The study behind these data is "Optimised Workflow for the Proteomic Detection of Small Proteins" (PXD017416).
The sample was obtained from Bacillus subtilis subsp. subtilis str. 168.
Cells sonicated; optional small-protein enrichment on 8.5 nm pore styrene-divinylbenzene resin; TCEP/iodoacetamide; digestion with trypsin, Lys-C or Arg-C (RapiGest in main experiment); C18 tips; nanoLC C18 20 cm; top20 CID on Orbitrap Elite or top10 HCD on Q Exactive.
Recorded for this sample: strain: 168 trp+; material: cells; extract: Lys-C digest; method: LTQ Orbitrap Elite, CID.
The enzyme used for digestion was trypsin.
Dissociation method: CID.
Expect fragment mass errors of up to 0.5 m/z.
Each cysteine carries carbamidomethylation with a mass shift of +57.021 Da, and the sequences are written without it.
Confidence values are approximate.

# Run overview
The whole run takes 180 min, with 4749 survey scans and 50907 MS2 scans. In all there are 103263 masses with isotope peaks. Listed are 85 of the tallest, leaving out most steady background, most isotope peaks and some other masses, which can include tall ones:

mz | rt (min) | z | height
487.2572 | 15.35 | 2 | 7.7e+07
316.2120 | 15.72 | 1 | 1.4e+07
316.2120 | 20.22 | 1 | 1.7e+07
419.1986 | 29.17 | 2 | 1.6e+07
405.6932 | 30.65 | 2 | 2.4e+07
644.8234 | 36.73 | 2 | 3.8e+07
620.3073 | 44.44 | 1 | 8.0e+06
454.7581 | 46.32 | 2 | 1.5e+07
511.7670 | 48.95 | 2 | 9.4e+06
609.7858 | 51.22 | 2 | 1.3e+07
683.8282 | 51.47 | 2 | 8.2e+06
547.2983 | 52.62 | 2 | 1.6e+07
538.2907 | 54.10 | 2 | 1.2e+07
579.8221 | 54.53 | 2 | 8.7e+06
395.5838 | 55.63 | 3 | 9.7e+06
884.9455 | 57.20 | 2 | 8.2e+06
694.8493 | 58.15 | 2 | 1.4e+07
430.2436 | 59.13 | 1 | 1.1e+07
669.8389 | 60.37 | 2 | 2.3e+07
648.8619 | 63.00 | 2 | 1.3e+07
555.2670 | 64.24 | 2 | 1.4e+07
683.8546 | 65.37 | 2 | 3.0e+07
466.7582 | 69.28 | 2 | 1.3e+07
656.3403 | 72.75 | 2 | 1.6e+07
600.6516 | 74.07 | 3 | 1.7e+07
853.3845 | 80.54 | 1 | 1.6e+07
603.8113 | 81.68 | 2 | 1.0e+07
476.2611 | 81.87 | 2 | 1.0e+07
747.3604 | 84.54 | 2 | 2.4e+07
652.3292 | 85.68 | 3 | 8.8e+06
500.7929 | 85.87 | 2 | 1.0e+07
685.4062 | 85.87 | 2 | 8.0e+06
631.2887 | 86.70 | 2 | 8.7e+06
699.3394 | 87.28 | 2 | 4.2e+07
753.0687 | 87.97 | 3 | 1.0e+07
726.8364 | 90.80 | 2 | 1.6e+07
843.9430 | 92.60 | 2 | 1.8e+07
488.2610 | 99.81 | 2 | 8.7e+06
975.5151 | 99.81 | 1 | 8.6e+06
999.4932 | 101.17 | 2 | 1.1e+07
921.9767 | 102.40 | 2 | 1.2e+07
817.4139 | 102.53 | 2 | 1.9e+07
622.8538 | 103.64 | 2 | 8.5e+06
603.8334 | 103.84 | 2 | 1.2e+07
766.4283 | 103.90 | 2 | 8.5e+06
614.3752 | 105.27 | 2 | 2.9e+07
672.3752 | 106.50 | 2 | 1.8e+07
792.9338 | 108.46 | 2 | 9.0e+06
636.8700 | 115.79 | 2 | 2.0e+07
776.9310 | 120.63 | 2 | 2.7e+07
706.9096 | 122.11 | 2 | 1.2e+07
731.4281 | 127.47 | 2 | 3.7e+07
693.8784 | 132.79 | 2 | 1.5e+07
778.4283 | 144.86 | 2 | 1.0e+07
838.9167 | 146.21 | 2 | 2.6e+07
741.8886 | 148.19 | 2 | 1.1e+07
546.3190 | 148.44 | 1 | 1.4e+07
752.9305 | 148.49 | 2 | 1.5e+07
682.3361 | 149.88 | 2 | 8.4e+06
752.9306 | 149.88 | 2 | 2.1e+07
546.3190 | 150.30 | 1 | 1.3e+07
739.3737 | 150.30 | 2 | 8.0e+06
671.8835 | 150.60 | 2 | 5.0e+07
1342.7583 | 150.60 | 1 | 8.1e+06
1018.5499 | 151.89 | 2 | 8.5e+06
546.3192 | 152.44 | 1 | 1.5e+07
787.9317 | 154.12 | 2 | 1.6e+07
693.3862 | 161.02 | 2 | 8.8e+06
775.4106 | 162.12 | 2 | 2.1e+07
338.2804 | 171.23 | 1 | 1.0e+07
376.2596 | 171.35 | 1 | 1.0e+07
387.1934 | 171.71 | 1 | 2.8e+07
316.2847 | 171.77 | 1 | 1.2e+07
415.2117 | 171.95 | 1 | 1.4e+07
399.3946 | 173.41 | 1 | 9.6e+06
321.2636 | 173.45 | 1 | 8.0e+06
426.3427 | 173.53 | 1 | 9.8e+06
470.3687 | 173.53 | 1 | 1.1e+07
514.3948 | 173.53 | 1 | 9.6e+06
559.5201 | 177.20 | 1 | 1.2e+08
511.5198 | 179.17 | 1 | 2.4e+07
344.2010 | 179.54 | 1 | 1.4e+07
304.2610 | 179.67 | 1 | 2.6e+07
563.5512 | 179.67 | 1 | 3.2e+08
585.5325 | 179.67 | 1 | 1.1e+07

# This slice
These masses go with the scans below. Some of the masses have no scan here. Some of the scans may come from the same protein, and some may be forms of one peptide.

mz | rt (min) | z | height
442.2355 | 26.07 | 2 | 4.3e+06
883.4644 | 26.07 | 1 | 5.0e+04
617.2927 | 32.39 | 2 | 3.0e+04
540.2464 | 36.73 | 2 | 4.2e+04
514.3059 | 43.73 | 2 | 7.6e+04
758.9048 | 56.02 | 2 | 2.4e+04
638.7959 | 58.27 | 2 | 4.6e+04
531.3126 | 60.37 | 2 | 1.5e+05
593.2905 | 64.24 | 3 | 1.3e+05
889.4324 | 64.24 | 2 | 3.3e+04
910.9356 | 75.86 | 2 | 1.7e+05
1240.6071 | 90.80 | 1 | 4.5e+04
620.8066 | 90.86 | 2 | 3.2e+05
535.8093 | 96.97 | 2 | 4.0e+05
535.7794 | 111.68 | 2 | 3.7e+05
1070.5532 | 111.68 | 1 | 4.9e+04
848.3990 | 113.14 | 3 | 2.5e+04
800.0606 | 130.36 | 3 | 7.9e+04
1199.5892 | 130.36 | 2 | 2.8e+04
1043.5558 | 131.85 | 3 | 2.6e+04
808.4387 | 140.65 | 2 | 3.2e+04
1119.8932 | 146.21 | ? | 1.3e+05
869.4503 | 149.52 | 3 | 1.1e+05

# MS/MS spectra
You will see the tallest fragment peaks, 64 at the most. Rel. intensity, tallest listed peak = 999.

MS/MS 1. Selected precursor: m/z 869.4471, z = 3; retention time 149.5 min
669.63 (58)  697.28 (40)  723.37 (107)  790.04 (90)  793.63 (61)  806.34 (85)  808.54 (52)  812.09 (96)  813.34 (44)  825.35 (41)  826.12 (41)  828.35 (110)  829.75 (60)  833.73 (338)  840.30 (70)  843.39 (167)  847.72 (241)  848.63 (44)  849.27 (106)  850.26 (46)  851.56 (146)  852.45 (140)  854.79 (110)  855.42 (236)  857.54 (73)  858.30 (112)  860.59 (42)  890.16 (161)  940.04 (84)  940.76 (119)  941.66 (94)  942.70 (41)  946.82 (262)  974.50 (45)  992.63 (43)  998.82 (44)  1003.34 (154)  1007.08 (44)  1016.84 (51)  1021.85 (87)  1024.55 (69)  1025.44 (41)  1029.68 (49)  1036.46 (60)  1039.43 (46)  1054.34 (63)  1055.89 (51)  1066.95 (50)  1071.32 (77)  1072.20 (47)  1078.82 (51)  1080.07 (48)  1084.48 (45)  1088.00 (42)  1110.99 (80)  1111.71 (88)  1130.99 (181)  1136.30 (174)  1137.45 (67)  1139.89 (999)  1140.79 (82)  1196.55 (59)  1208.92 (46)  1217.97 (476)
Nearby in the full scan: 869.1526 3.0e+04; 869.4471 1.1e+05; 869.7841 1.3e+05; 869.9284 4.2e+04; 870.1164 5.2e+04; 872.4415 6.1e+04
Ions assigned:
790.04: y13^2
833.73: y14^2
890.16: y15^2
946.82: y16^2
1003.34: y17^2
1110.99: y19^2
1139.89: y20^2
1217.97: y22^2
828.35: b8
Peptide call: [Carbamyl]-EGVGDTLLISLQDVTREQLGYEK
Chance of being right: 0.75
From: Putative tRNA-binding protein YtpR (ytpR, O34943), if the peptide is right

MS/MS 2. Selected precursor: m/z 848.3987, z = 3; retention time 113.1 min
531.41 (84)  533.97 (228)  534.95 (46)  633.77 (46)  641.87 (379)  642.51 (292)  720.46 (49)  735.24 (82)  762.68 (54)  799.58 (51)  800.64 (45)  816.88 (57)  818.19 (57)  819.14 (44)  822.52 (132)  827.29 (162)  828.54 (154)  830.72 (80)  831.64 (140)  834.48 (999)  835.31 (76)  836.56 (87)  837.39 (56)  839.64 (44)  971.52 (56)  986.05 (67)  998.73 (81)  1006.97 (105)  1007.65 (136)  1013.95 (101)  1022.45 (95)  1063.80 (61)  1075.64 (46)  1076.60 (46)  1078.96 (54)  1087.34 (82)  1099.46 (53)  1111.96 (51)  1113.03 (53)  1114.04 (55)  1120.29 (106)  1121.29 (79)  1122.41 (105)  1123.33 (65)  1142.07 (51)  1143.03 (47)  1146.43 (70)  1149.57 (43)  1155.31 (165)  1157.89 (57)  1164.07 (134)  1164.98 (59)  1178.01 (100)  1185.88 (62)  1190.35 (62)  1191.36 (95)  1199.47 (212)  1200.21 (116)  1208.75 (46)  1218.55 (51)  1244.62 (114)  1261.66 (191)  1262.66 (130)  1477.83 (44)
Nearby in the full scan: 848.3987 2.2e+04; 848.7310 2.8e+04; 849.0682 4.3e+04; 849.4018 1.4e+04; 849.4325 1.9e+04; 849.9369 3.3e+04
Ions assigned:
531.41: y5
533.97: y9^2
641.87: y11^2
735.24: y13^2
799.58: y14^2
971.52: y17^2
1022.45: y18^2
1122.41: y20^2
1075.64: b9
1146.43: b10
1261.66: b11
1006.97: b17^2
1120.29: b19^2
1199.47: b21^2
1262.66: b11 iso1
Peptide call: [Carbamyl]-WAAETGRMEADTDTYRDLLSAK
Chance of being right: 0.85
From: Galactose-1-phosphate uridylyltransferase (galT, P39575)

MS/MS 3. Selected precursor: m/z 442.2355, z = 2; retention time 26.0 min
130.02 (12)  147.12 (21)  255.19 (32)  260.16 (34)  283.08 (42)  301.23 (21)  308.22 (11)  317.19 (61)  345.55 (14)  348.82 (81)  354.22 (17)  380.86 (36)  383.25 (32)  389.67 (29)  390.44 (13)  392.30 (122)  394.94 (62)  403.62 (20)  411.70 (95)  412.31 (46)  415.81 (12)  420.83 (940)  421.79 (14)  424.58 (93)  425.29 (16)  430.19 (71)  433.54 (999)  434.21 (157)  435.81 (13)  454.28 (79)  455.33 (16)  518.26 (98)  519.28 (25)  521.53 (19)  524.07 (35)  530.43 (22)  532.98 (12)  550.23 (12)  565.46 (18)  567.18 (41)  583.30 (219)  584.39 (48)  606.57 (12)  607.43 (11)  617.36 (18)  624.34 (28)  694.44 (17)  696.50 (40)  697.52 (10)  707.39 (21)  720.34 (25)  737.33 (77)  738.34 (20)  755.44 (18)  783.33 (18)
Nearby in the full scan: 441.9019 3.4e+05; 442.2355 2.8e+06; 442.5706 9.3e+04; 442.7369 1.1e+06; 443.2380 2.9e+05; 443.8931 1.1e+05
Ions assigned:
147.12: y1
260.16: y2
317.19: y3
454.28: y4
583.30: y5
696.50: y6
348.82: y6^2
392.30: y7^2
301.23: b3
430.19: b4
567.18: b5
624.34: b6
737.33: b7
283.08: b3-18
720.34: b7-17
433.54: precursor-18^2
434.21: precursor-17^2
455.33: y4 iso1
584.39: y5 iso1
697.52: y6 iso1
738.34: b7 iso1
Peptide call: [Carbamyl]-GSIEHGLK
Chance of being right: 0.90
From: Small ribosomal subunit protein uS11 (rpsK, P04969)

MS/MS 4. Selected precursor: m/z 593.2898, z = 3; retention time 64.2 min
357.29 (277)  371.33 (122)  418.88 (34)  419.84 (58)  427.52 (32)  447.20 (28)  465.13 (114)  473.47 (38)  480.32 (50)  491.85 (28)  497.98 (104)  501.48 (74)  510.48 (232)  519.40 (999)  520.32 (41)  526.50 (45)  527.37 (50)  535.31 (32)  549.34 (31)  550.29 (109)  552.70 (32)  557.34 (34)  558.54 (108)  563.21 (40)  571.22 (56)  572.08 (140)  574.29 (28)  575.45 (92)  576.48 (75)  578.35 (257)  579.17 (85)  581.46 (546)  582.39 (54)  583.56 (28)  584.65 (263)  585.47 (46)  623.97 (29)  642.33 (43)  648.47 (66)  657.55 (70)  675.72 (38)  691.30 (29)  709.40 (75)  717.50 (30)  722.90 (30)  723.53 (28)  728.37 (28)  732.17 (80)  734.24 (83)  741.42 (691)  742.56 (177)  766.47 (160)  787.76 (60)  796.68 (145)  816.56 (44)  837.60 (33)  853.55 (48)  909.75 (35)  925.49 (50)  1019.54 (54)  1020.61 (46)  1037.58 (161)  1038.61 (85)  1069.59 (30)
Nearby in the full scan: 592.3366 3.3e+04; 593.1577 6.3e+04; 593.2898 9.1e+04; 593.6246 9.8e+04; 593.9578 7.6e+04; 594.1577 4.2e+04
Ions assigned:
465.13: y4
578.35: y5
709.40: y6
766.47: y7
853.55: y8
1037.58: y10
519.40: y10^2
732.17: y14^2
796.68: y15^2
642.33: b6
741.42: b7
371.33: b7^2
419.84: b8^2
925.49: b9
1069.59: b11
535.31: b11^2
657.55: b13^2
816.56: b16^2
447.20: y4-18
1019.54: y10-18
510.48: y10-18^2
497.98: b10-18^2
579.17: y5 iso1
742.56: b7 iso1
1038.61: y10 iso1
Peptide call: DAELRGVPSSGMICSAK
Chance of being right: 0.99
From: Putative tRNA-binding protein YtpR (ytpR, O34943)

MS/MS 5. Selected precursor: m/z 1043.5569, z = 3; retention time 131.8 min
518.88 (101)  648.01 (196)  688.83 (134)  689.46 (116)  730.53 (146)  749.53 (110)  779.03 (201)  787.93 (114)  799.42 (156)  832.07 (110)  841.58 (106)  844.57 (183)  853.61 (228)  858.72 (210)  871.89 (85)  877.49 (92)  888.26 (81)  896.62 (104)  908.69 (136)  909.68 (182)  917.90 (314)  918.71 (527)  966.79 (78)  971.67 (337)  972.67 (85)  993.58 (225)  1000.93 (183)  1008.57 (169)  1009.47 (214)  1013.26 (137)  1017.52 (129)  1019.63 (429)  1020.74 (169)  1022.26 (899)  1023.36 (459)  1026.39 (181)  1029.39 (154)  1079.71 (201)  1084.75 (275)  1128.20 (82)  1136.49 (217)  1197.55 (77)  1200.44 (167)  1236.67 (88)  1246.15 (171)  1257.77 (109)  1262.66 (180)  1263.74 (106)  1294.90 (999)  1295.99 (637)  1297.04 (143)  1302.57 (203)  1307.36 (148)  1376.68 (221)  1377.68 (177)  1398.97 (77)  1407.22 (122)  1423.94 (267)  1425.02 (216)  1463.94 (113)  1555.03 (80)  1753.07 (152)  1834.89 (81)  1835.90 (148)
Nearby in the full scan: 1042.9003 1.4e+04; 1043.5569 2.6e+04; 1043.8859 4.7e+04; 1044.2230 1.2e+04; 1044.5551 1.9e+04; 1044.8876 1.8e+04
Ions assigned:
730.53: y7
858.72: y8
971.67: y9
1084.75: y10
1294.90: y12
648.01: y12^2
1423.94: y13
1555.03: y14
1753.07: y16
877.49: y16^2
1246.15: y22^2
1302.57: y23^2
518.88: b8^2
1262.66: b10
1376.68: b11
688.83: b11^2
787.93: b13^2
853.61: b14^2
1834.89: b15
917.90: b15^2
966.79: b16^2
1079.71: b18^2
1136.49: b19^2
1200.44: b20^2
1407.22: b24^2
841.58: y8-17
1019.63: b8-17
779.03: b13-18^2
844.57: b14-18^2
1008.57: a8
972.67: y9 iso1
1020.74: b8-17 iso1
1263.74: b10 iso1
1295.99: y12 iso1
1377.68: b11 iso1
1425.02: y13 iso1
Peptide call: [Carbamyl]-EDTHIRLQPENPTMEPIILQNVSILGK
Chance of being right: 0.45
From: LexA repressor (lexA, P31080), if the peptide is right

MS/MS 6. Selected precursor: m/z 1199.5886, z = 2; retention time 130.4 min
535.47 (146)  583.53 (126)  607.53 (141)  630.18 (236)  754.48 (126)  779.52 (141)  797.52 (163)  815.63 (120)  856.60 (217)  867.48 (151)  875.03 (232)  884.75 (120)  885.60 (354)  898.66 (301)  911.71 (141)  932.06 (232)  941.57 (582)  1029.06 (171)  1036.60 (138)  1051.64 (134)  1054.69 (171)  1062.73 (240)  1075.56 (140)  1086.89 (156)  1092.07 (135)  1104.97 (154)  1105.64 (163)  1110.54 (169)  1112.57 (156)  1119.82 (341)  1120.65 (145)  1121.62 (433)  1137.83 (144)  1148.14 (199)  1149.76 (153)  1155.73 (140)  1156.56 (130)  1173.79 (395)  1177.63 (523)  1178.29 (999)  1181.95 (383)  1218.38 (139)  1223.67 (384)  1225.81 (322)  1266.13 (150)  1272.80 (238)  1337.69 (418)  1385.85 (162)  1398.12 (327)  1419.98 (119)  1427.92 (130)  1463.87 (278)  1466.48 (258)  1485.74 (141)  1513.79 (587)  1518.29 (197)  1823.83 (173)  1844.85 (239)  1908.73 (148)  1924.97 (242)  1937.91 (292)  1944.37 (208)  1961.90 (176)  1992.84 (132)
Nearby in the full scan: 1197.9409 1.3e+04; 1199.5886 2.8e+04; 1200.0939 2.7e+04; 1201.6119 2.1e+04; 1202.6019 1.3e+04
Ions assigned:
1173.79: y11
1272.80: y12
1225.81: b11
1155.73: y11-18
1119.82: y21-18^2
754.48: b7-18
867.48: b8-18 or y8-18
885.60: y8 or b8
1385.85: y13 or b12
1513.79: y14 or b14
1156.56: y11-18 iso1
Peptide call: [Carbamyl]-VNVGEETLQIVCGAPNVDQGQK
Chance of being right: 0.35
From: Putative tRNA-binding protein YtpR (ytpR, O34943), if the peptide is right

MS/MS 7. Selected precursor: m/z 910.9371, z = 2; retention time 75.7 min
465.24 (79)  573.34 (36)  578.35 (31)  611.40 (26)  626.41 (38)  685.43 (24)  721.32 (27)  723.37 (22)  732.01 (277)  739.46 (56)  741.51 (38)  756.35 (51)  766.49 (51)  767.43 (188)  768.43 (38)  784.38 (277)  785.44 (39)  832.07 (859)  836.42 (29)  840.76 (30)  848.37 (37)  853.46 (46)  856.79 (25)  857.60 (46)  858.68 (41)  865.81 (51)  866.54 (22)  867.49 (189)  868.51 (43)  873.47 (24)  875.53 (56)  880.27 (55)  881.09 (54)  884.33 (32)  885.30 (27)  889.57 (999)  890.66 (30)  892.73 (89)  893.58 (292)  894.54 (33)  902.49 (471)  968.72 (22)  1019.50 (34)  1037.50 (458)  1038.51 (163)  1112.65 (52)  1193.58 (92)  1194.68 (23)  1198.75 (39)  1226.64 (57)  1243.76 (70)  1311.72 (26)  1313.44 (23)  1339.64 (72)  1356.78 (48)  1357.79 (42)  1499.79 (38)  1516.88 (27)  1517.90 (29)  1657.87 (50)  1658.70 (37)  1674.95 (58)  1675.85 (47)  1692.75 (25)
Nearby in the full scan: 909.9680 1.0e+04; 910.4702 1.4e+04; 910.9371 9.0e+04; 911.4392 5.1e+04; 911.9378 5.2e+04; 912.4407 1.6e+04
Compared with scan 4, this peptide measures about 43.01 Da heavier. Shared peaks include scan 4's y4, y5, y10 and y14^2. Shifted by that mass: scan 4's b6 to 685.43, b7 to 784.38, b11 to 1112.65.
Ions assigned:
465.24: y4
578.35: y5
1037.50: y10
1193.58: y12
732.01: y14^2
832.07: y16^2
685.43: b6
784.38: b7
1112.65: b11
1243.76: b12
1356.78: b13
1516.88: b14
1674.95: b16
836.42: y8-17
1019.50: y10-18
611.40: b5-17
767.43: b7-17
1226.64: b12-17
1339.64: b13-17
1499.79: b14-17
1657.87: b16-17
756.35: a7
768.43: b7-17 iso1
785.44: b7 iso1
1194.68: y12 iso1
1357.79: b13 iso1
1517.90: b14 iso1
1658.70: b16-17 iso1
1675.85: b16 iso1
Peptide call: [Carbamyl]-DAELRGVPSSGMICSAK
Chance of being right: 0.85
From: Putative tRNA-binding protein YtpR (ytpR, O34943)

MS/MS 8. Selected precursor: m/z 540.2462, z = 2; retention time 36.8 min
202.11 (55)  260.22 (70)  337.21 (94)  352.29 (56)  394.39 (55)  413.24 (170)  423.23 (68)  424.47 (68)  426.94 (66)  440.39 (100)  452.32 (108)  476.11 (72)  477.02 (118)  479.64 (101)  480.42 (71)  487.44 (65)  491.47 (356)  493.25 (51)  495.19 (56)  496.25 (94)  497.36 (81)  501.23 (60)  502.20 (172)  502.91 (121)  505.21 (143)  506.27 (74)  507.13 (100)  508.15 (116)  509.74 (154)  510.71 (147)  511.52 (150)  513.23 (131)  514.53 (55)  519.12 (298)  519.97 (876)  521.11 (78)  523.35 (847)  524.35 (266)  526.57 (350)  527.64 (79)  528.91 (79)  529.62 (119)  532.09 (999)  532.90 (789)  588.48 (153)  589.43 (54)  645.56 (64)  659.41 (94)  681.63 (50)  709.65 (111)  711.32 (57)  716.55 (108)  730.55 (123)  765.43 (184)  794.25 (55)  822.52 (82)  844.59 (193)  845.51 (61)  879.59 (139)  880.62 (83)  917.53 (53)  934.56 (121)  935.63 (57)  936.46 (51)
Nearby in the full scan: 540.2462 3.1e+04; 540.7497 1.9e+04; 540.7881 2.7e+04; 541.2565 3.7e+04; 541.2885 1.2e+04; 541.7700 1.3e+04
Ions assigned: nothing assigned
Peptide call: no peptide assigned

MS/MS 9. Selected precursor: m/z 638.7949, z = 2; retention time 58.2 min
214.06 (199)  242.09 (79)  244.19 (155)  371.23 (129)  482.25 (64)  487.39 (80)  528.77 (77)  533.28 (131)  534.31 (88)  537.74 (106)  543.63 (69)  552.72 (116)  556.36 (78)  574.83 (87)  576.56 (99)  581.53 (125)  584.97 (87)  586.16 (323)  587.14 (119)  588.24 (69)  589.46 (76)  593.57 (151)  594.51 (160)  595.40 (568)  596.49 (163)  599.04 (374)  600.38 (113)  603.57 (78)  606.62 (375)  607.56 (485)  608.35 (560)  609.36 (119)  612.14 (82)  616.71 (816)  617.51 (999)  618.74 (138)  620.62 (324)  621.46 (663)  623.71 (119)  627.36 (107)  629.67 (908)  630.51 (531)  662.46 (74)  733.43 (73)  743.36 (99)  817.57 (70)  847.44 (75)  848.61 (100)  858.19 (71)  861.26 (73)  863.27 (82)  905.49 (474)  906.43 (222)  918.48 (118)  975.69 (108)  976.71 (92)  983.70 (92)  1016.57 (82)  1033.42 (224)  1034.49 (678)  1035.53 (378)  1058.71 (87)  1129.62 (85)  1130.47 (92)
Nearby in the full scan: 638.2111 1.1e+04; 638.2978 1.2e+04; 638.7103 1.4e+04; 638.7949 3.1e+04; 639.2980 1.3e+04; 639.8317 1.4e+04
Ions assigned:
244.19: y2
861.26: y8
552.72: y11^2
487.39: b5
600.38: b6
847.44: b8
918.48: b9
1033.42: b10
1130.47: b11
629.67: precursor-18^2
Peptide call: [Carbamyl]-ETAAALCSADPK
Chance of being right: 0.35
From: Galactose-1-phosphate uridylyltransferase (galT, P39575), if the peptide is right

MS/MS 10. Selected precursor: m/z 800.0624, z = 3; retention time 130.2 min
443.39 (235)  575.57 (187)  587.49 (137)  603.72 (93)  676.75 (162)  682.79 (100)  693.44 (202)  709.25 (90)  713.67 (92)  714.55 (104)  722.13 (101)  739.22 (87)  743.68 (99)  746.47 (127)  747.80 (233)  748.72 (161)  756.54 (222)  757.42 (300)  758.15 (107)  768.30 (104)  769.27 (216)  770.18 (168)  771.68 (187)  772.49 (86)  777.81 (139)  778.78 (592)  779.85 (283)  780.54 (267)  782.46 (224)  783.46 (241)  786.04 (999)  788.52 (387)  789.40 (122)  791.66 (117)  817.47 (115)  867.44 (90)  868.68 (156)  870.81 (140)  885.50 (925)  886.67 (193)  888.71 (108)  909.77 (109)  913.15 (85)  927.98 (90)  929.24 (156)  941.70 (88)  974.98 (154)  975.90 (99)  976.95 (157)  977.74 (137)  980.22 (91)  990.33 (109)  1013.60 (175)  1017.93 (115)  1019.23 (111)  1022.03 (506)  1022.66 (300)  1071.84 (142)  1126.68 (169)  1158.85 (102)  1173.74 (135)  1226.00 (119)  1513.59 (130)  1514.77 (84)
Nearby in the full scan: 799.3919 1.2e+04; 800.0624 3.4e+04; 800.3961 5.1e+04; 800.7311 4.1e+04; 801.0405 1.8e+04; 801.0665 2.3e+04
Ions assigned:
788.52: y7
1173.74: y11
587.49: y11^2
929.24: y17^2
1022.03: y19^2
1071.84: y20^2
1126.68: b10
722.13: b13^2
693.44: y13^2 or b12^2
757.42: y14^2 or b14^2
867.44: b8-18 or y8-18
885.50: y8 or b8
1013.60: y10 or b9
789.40: y7 iso1
Peptide call: [Carbamyl]-VNVGEETLQIVCGAPNVDQGQK
Chance of being right: 0.80
From: Putative tRNA-binding protein YtpR (ytpR, O34943), if the peptide is right

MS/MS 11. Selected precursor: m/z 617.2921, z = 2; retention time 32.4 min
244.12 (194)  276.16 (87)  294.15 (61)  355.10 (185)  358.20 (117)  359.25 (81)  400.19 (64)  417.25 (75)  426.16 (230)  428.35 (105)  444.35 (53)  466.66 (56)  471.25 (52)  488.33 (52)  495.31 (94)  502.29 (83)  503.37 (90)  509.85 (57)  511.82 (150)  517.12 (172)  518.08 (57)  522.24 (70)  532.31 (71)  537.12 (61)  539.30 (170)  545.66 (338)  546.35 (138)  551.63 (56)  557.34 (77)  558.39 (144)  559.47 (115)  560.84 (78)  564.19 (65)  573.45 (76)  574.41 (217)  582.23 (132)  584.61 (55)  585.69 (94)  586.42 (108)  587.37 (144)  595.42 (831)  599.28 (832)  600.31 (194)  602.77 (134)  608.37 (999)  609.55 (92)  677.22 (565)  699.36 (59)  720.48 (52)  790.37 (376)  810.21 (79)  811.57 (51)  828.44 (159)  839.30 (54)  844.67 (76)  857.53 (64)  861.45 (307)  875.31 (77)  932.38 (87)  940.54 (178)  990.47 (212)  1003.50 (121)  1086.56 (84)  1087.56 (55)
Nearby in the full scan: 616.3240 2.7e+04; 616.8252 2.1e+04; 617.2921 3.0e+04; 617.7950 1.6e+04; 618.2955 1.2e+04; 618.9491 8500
Ions assigned:
244.12: y2
517.12: y5
677.22: y6
790.37: y7
861.45: y8
932.38: y9
466.66: y9^2
1003.50: y10
502.29: y10^2
444.35: b5
557.34: b6
875.31: b9
990.47: b10
1086.56: y11-18
355.10: b4-18
426.16: b5-18
539.30: b6-18
699.36: b7-18
608.37: precursor-18^2
518.08: y5 iso1
Peptide call: ETAAALCSADPK
Chance of being right: 0.99
From: Galactose-1-phosphate uridylyltransferase (galT, P39575)

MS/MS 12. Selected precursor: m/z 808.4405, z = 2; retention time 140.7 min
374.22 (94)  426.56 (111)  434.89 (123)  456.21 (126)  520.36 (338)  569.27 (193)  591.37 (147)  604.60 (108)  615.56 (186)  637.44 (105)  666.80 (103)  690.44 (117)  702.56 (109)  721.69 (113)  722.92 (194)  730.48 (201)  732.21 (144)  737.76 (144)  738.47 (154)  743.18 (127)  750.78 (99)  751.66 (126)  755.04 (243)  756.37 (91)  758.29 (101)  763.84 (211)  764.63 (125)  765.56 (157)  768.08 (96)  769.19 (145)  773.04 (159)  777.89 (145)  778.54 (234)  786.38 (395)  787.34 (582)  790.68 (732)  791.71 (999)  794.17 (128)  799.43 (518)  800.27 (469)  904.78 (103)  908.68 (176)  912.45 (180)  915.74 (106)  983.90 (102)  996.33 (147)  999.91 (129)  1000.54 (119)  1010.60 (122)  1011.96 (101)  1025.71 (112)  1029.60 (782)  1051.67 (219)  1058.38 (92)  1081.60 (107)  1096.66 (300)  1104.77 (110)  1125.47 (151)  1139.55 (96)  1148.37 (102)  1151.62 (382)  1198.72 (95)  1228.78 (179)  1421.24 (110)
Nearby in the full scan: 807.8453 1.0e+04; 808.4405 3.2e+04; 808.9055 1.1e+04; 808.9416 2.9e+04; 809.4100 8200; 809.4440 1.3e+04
Ions assigned:
520.36: y4
591.37: y5
1029.60: y9
615.56: y11^2
722.92: y13^2
912.45: b8
1025.71: b9
1096.66: b10
456.21: b4-18
569.27: b5-18
Peptide call: [Carbamyl]-QSQSLPDLLAPIYK
Chance of being right: 0.90
From: Galactose-1-phosphate uridylyltransferase (galT, P39575)

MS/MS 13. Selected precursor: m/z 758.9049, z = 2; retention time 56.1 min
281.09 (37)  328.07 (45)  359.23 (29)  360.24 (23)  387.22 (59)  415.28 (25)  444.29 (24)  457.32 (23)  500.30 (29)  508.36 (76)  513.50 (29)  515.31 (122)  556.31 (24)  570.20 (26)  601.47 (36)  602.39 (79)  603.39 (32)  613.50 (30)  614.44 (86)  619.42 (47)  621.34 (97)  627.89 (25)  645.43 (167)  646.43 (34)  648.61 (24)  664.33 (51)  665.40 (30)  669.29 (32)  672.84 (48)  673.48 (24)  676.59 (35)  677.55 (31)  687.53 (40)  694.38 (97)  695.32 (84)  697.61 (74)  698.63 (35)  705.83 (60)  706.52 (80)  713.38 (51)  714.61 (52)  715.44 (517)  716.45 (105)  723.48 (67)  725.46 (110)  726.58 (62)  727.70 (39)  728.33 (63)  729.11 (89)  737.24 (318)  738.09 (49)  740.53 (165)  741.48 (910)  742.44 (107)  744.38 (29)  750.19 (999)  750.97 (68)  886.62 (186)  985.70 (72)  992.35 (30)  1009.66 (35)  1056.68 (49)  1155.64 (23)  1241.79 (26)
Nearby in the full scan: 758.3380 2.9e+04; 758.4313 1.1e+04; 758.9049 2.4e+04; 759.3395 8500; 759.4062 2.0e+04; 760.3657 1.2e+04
Ions assigned:
508.36: y4
645.43: y5
886.62: y7
985.70: y8
1056.68: y9
1241.79: y11
621.34: y11^2
1009.66: b9
740.53: y6-18
444.29: b4-17
515.31: b5-17
613.50: b6-18
614.44: b6-17
1155.64: b10-17
741.48: b7-18 or y6-17
750.19: precursor-18^2
646.43: y5 iso1
Peptide call: QFGQAVQLHYVRA
Chance of being right: 0.99
From: Uncharacterized protein YwjB (ywjB, P45862)

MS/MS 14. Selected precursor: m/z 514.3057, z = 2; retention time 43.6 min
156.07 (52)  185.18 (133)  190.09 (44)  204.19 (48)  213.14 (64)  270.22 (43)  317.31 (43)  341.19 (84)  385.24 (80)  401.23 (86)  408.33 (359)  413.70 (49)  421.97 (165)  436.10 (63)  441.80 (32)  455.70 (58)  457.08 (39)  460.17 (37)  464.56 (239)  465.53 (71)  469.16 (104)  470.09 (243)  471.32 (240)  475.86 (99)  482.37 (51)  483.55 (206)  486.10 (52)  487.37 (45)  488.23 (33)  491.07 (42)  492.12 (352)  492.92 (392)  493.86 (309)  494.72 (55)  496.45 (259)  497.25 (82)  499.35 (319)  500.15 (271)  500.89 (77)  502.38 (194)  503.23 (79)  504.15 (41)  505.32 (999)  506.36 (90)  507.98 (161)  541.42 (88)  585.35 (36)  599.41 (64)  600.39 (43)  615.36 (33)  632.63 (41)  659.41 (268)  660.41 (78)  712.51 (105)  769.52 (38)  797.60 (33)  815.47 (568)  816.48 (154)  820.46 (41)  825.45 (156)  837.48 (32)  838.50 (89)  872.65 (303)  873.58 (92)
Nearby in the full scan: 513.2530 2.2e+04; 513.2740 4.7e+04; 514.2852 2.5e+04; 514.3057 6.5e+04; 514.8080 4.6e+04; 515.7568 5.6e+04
Ions assigned:
156.07: y1
659.41: y5
815.47: y7
408.33: y7^2
213.14: b2
270.22: b3
872.65: b8
797.60: y7-18
185.18: a2
505.32: precursor-18^2
660.41: y5 iso1
816.48: y7 iso1
873.58: b8 iso1
Peptide call: VIGVFRTVH
Chance of being right: 0.60
From: LexA repressor (lexA, P31080), if the peptide is right

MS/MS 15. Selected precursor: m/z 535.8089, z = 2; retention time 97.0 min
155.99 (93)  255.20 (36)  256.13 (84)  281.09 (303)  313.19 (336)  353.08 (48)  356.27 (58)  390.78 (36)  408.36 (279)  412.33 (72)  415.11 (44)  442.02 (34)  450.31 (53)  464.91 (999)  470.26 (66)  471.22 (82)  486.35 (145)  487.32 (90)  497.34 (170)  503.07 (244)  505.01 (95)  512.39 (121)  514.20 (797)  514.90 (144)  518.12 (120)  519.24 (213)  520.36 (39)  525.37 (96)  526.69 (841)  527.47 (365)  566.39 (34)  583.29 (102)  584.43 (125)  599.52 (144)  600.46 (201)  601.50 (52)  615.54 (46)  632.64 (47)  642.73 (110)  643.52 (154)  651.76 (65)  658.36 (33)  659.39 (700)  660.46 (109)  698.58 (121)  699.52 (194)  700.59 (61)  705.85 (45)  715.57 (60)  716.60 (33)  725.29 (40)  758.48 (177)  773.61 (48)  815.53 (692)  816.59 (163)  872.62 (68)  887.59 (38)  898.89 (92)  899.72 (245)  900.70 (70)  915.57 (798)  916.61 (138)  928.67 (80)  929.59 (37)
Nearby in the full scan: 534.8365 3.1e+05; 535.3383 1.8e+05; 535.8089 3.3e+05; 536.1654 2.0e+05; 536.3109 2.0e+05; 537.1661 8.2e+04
Ions assigned:
155.99: y1
255.20: y2
356.27: y3
512.39: y4
659.39: y5
758.48: y6
815.53: y7
408.36: y7^2
928.67: y8
464.91: y8^2
256.13: b2
313.19: b3
412.33: b4
715.57: b6
915.57: b8
887.59: a8
526.69: precursor-18^2
660.46: y5 iso1
716.60: b6 iso1
916.61: b8 iso1
929.59: y8 iso1
Peptide call: [Carbamyl]-VIGVFRTVH
Chance of being right: 0.85
From: LexA repressor (lexA, P31080)

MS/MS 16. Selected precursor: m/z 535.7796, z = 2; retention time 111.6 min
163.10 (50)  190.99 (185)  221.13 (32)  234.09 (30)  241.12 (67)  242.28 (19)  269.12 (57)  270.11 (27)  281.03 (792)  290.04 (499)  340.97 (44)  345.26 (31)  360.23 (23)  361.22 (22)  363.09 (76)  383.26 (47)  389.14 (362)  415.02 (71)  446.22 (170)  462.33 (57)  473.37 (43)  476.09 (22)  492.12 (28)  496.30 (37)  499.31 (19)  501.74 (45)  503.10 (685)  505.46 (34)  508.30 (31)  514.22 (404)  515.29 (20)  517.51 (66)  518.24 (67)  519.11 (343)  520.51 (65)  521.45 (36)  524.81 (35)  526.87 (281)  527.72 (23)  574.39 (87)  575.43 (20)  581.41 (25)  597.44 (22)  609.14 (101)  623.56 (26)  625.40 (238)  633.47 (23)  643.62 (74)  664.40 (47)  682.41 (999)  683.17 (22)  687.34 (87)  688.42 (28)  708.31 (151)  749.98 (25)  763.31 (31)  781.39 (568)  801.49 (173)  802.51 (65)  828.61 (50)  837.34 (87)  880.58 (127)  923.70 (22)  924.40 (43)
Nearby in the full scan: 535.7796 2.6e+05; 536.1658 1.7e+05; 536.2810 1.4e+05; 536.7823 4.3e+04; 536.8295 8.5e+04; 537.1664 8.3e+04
Ions assigned:
234.09: y2
363.09: y3
462.33: y4
625.40: y5
682.41: y6
781.39: y7
880.58: y8
190.99: b1
290.04: b2
389.14: b3
446.22: b4
609.14: b5
708.31: b6
837.34: b7
924.40: b8
763.31: y7-18
163.10: a1
526.87: precursor-18^2
Peptide call: [Carbamyl]-FVVGYVESK
Chance of being right: 0.90
From: Putative tRNA-binding protein YtpR (ytpR, O34943)

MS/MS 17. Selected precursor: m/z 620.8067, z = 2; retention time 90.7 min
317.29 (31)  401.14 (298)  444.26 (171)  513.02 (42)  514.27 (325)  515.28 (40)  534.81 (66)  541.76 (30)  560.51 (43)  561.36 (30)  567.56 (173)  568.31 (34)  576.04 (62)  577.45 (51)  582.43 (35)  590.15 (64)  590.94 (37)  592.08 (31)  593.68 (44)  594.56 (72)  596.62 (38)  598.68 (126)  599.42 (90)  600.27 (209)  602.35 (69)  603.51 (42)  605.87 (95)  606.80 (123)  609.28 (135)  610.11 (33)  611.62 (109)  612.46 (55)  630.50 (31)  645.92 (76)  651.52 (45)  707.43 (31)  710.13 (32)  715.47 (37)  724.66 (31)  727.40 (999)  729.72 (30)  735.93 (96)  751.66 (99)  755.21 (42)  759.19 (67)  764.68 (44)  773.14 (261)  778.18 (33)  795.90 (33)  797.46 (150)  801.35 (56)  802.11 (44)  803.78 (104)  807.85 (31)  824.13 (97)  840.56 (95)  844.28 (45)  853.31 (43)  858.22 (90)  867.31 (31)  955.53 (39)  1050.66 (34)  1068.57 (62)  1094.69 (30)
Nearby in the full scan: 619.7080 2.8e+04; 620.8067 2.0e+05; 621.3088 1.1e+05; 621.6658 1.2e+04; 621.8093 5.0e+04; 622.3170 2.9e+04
Ions assigned:
444.26: y4
727.40: y7
840.56: y8
955.53: y9
1068.57: y10
401.14: b3
514.27: b4
797.46: b7
1094.69: b10
1050.66: y10-18
Peptide call: [Carbamyl]-ELDLPDAPAEK
Chance of being right: 0.90
From: Putative tRNA-binding protein YtpR (ytpR, O34943)

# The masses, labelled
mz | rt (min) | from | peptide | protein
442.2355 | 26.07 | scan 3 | [Carbamyl]-GSIEHGLK | rpsK
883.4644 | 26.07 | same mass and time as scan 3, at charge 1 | [Carbamyl]-GSIEHGLK | rpsK
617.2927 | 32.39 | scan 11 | ETAAALCSADPK | galT
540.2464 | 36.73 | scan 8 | unassigned | -
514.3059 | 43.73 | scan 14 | VIGVFRTVH (uncertain) | lexA, if the peptide is right
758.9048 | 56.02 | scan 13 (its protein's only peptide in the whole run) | QFGQAVQLHYVRA | ywjB (rests on one peptide)
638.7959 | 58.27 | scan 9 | [Carbamyl]-ETAAALCSADPK (only a guess) | galT, if the peptide is right
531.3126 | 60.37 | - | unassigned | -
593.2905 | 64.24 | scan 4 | DAELRGVPSSGMICSAK | ytpR
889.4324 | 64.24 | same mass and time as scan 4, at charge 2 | DAELRGVPSSGMICSAK | ytpR
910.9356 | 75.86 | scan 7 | [Carbamyl]-DAELRGVPSSGMICSAK | ytpR
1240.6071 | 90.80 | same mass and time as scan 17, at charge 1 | [Carbamyl]-ELDLPDAPAEK | ytpR
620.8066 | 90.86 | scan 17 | [Carbamyl]-ELDLPDAPAEK | ytpR
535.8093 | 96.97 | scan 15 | [Carbamyl]-VIGVFRTVH | lexA
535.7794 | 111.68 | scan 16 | [Carbamyl]-FVVGYVESK | ytpR
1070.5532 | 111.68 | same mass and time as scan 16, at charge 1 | [Carbamyl]-FVVGYVESK | ytpR
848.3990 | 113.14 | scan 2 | [Carbamyl]-WAAETGRMEADTDTYRDLLSAK | galT
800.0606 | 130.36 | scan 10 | [Carbamyl]-VNVGEETLQIVCGAPNVDQGQK (uncertain) | ytpR, if the peptide is right
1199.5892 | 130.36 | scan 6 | [Carbamyl]-VNVGEETLQIVCGAPNVDQGQK (only a guess) | ytpR, if the peptide is right
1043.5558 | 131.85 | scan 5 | [Carbamyl]-EDTHIRLQPENPTMEPIILQNVSILGK (only a guess) | lexA, if the peptide is right
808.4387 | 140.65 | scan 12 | [Carbamyl]-QSQSLPDLLAPIYK | galT
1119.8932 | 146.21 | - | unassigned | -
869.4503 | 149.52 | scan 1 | [Carbamyl]-EGVGDTLLISLQDVTREQLGYEK (uncertain) | ytpR, if the peptide is right

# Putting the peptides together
- Scans 2, 11 and 12: 3 peptides of Galactose-1-phosphate uridylyltransferase (galT, P39575). These scans cover residues 51-86 and 423-434 of its 513 residues. Scan 9 may belong here too.
- Scans 4, 7, 16 and 17: 3 peptides of Putative tRNA-binding protein YtpR (ytpR, O34943). These scans cover residues 96-104 and 157-184 of its 201 residues. Scans 1, 6 and 10 may belong here too.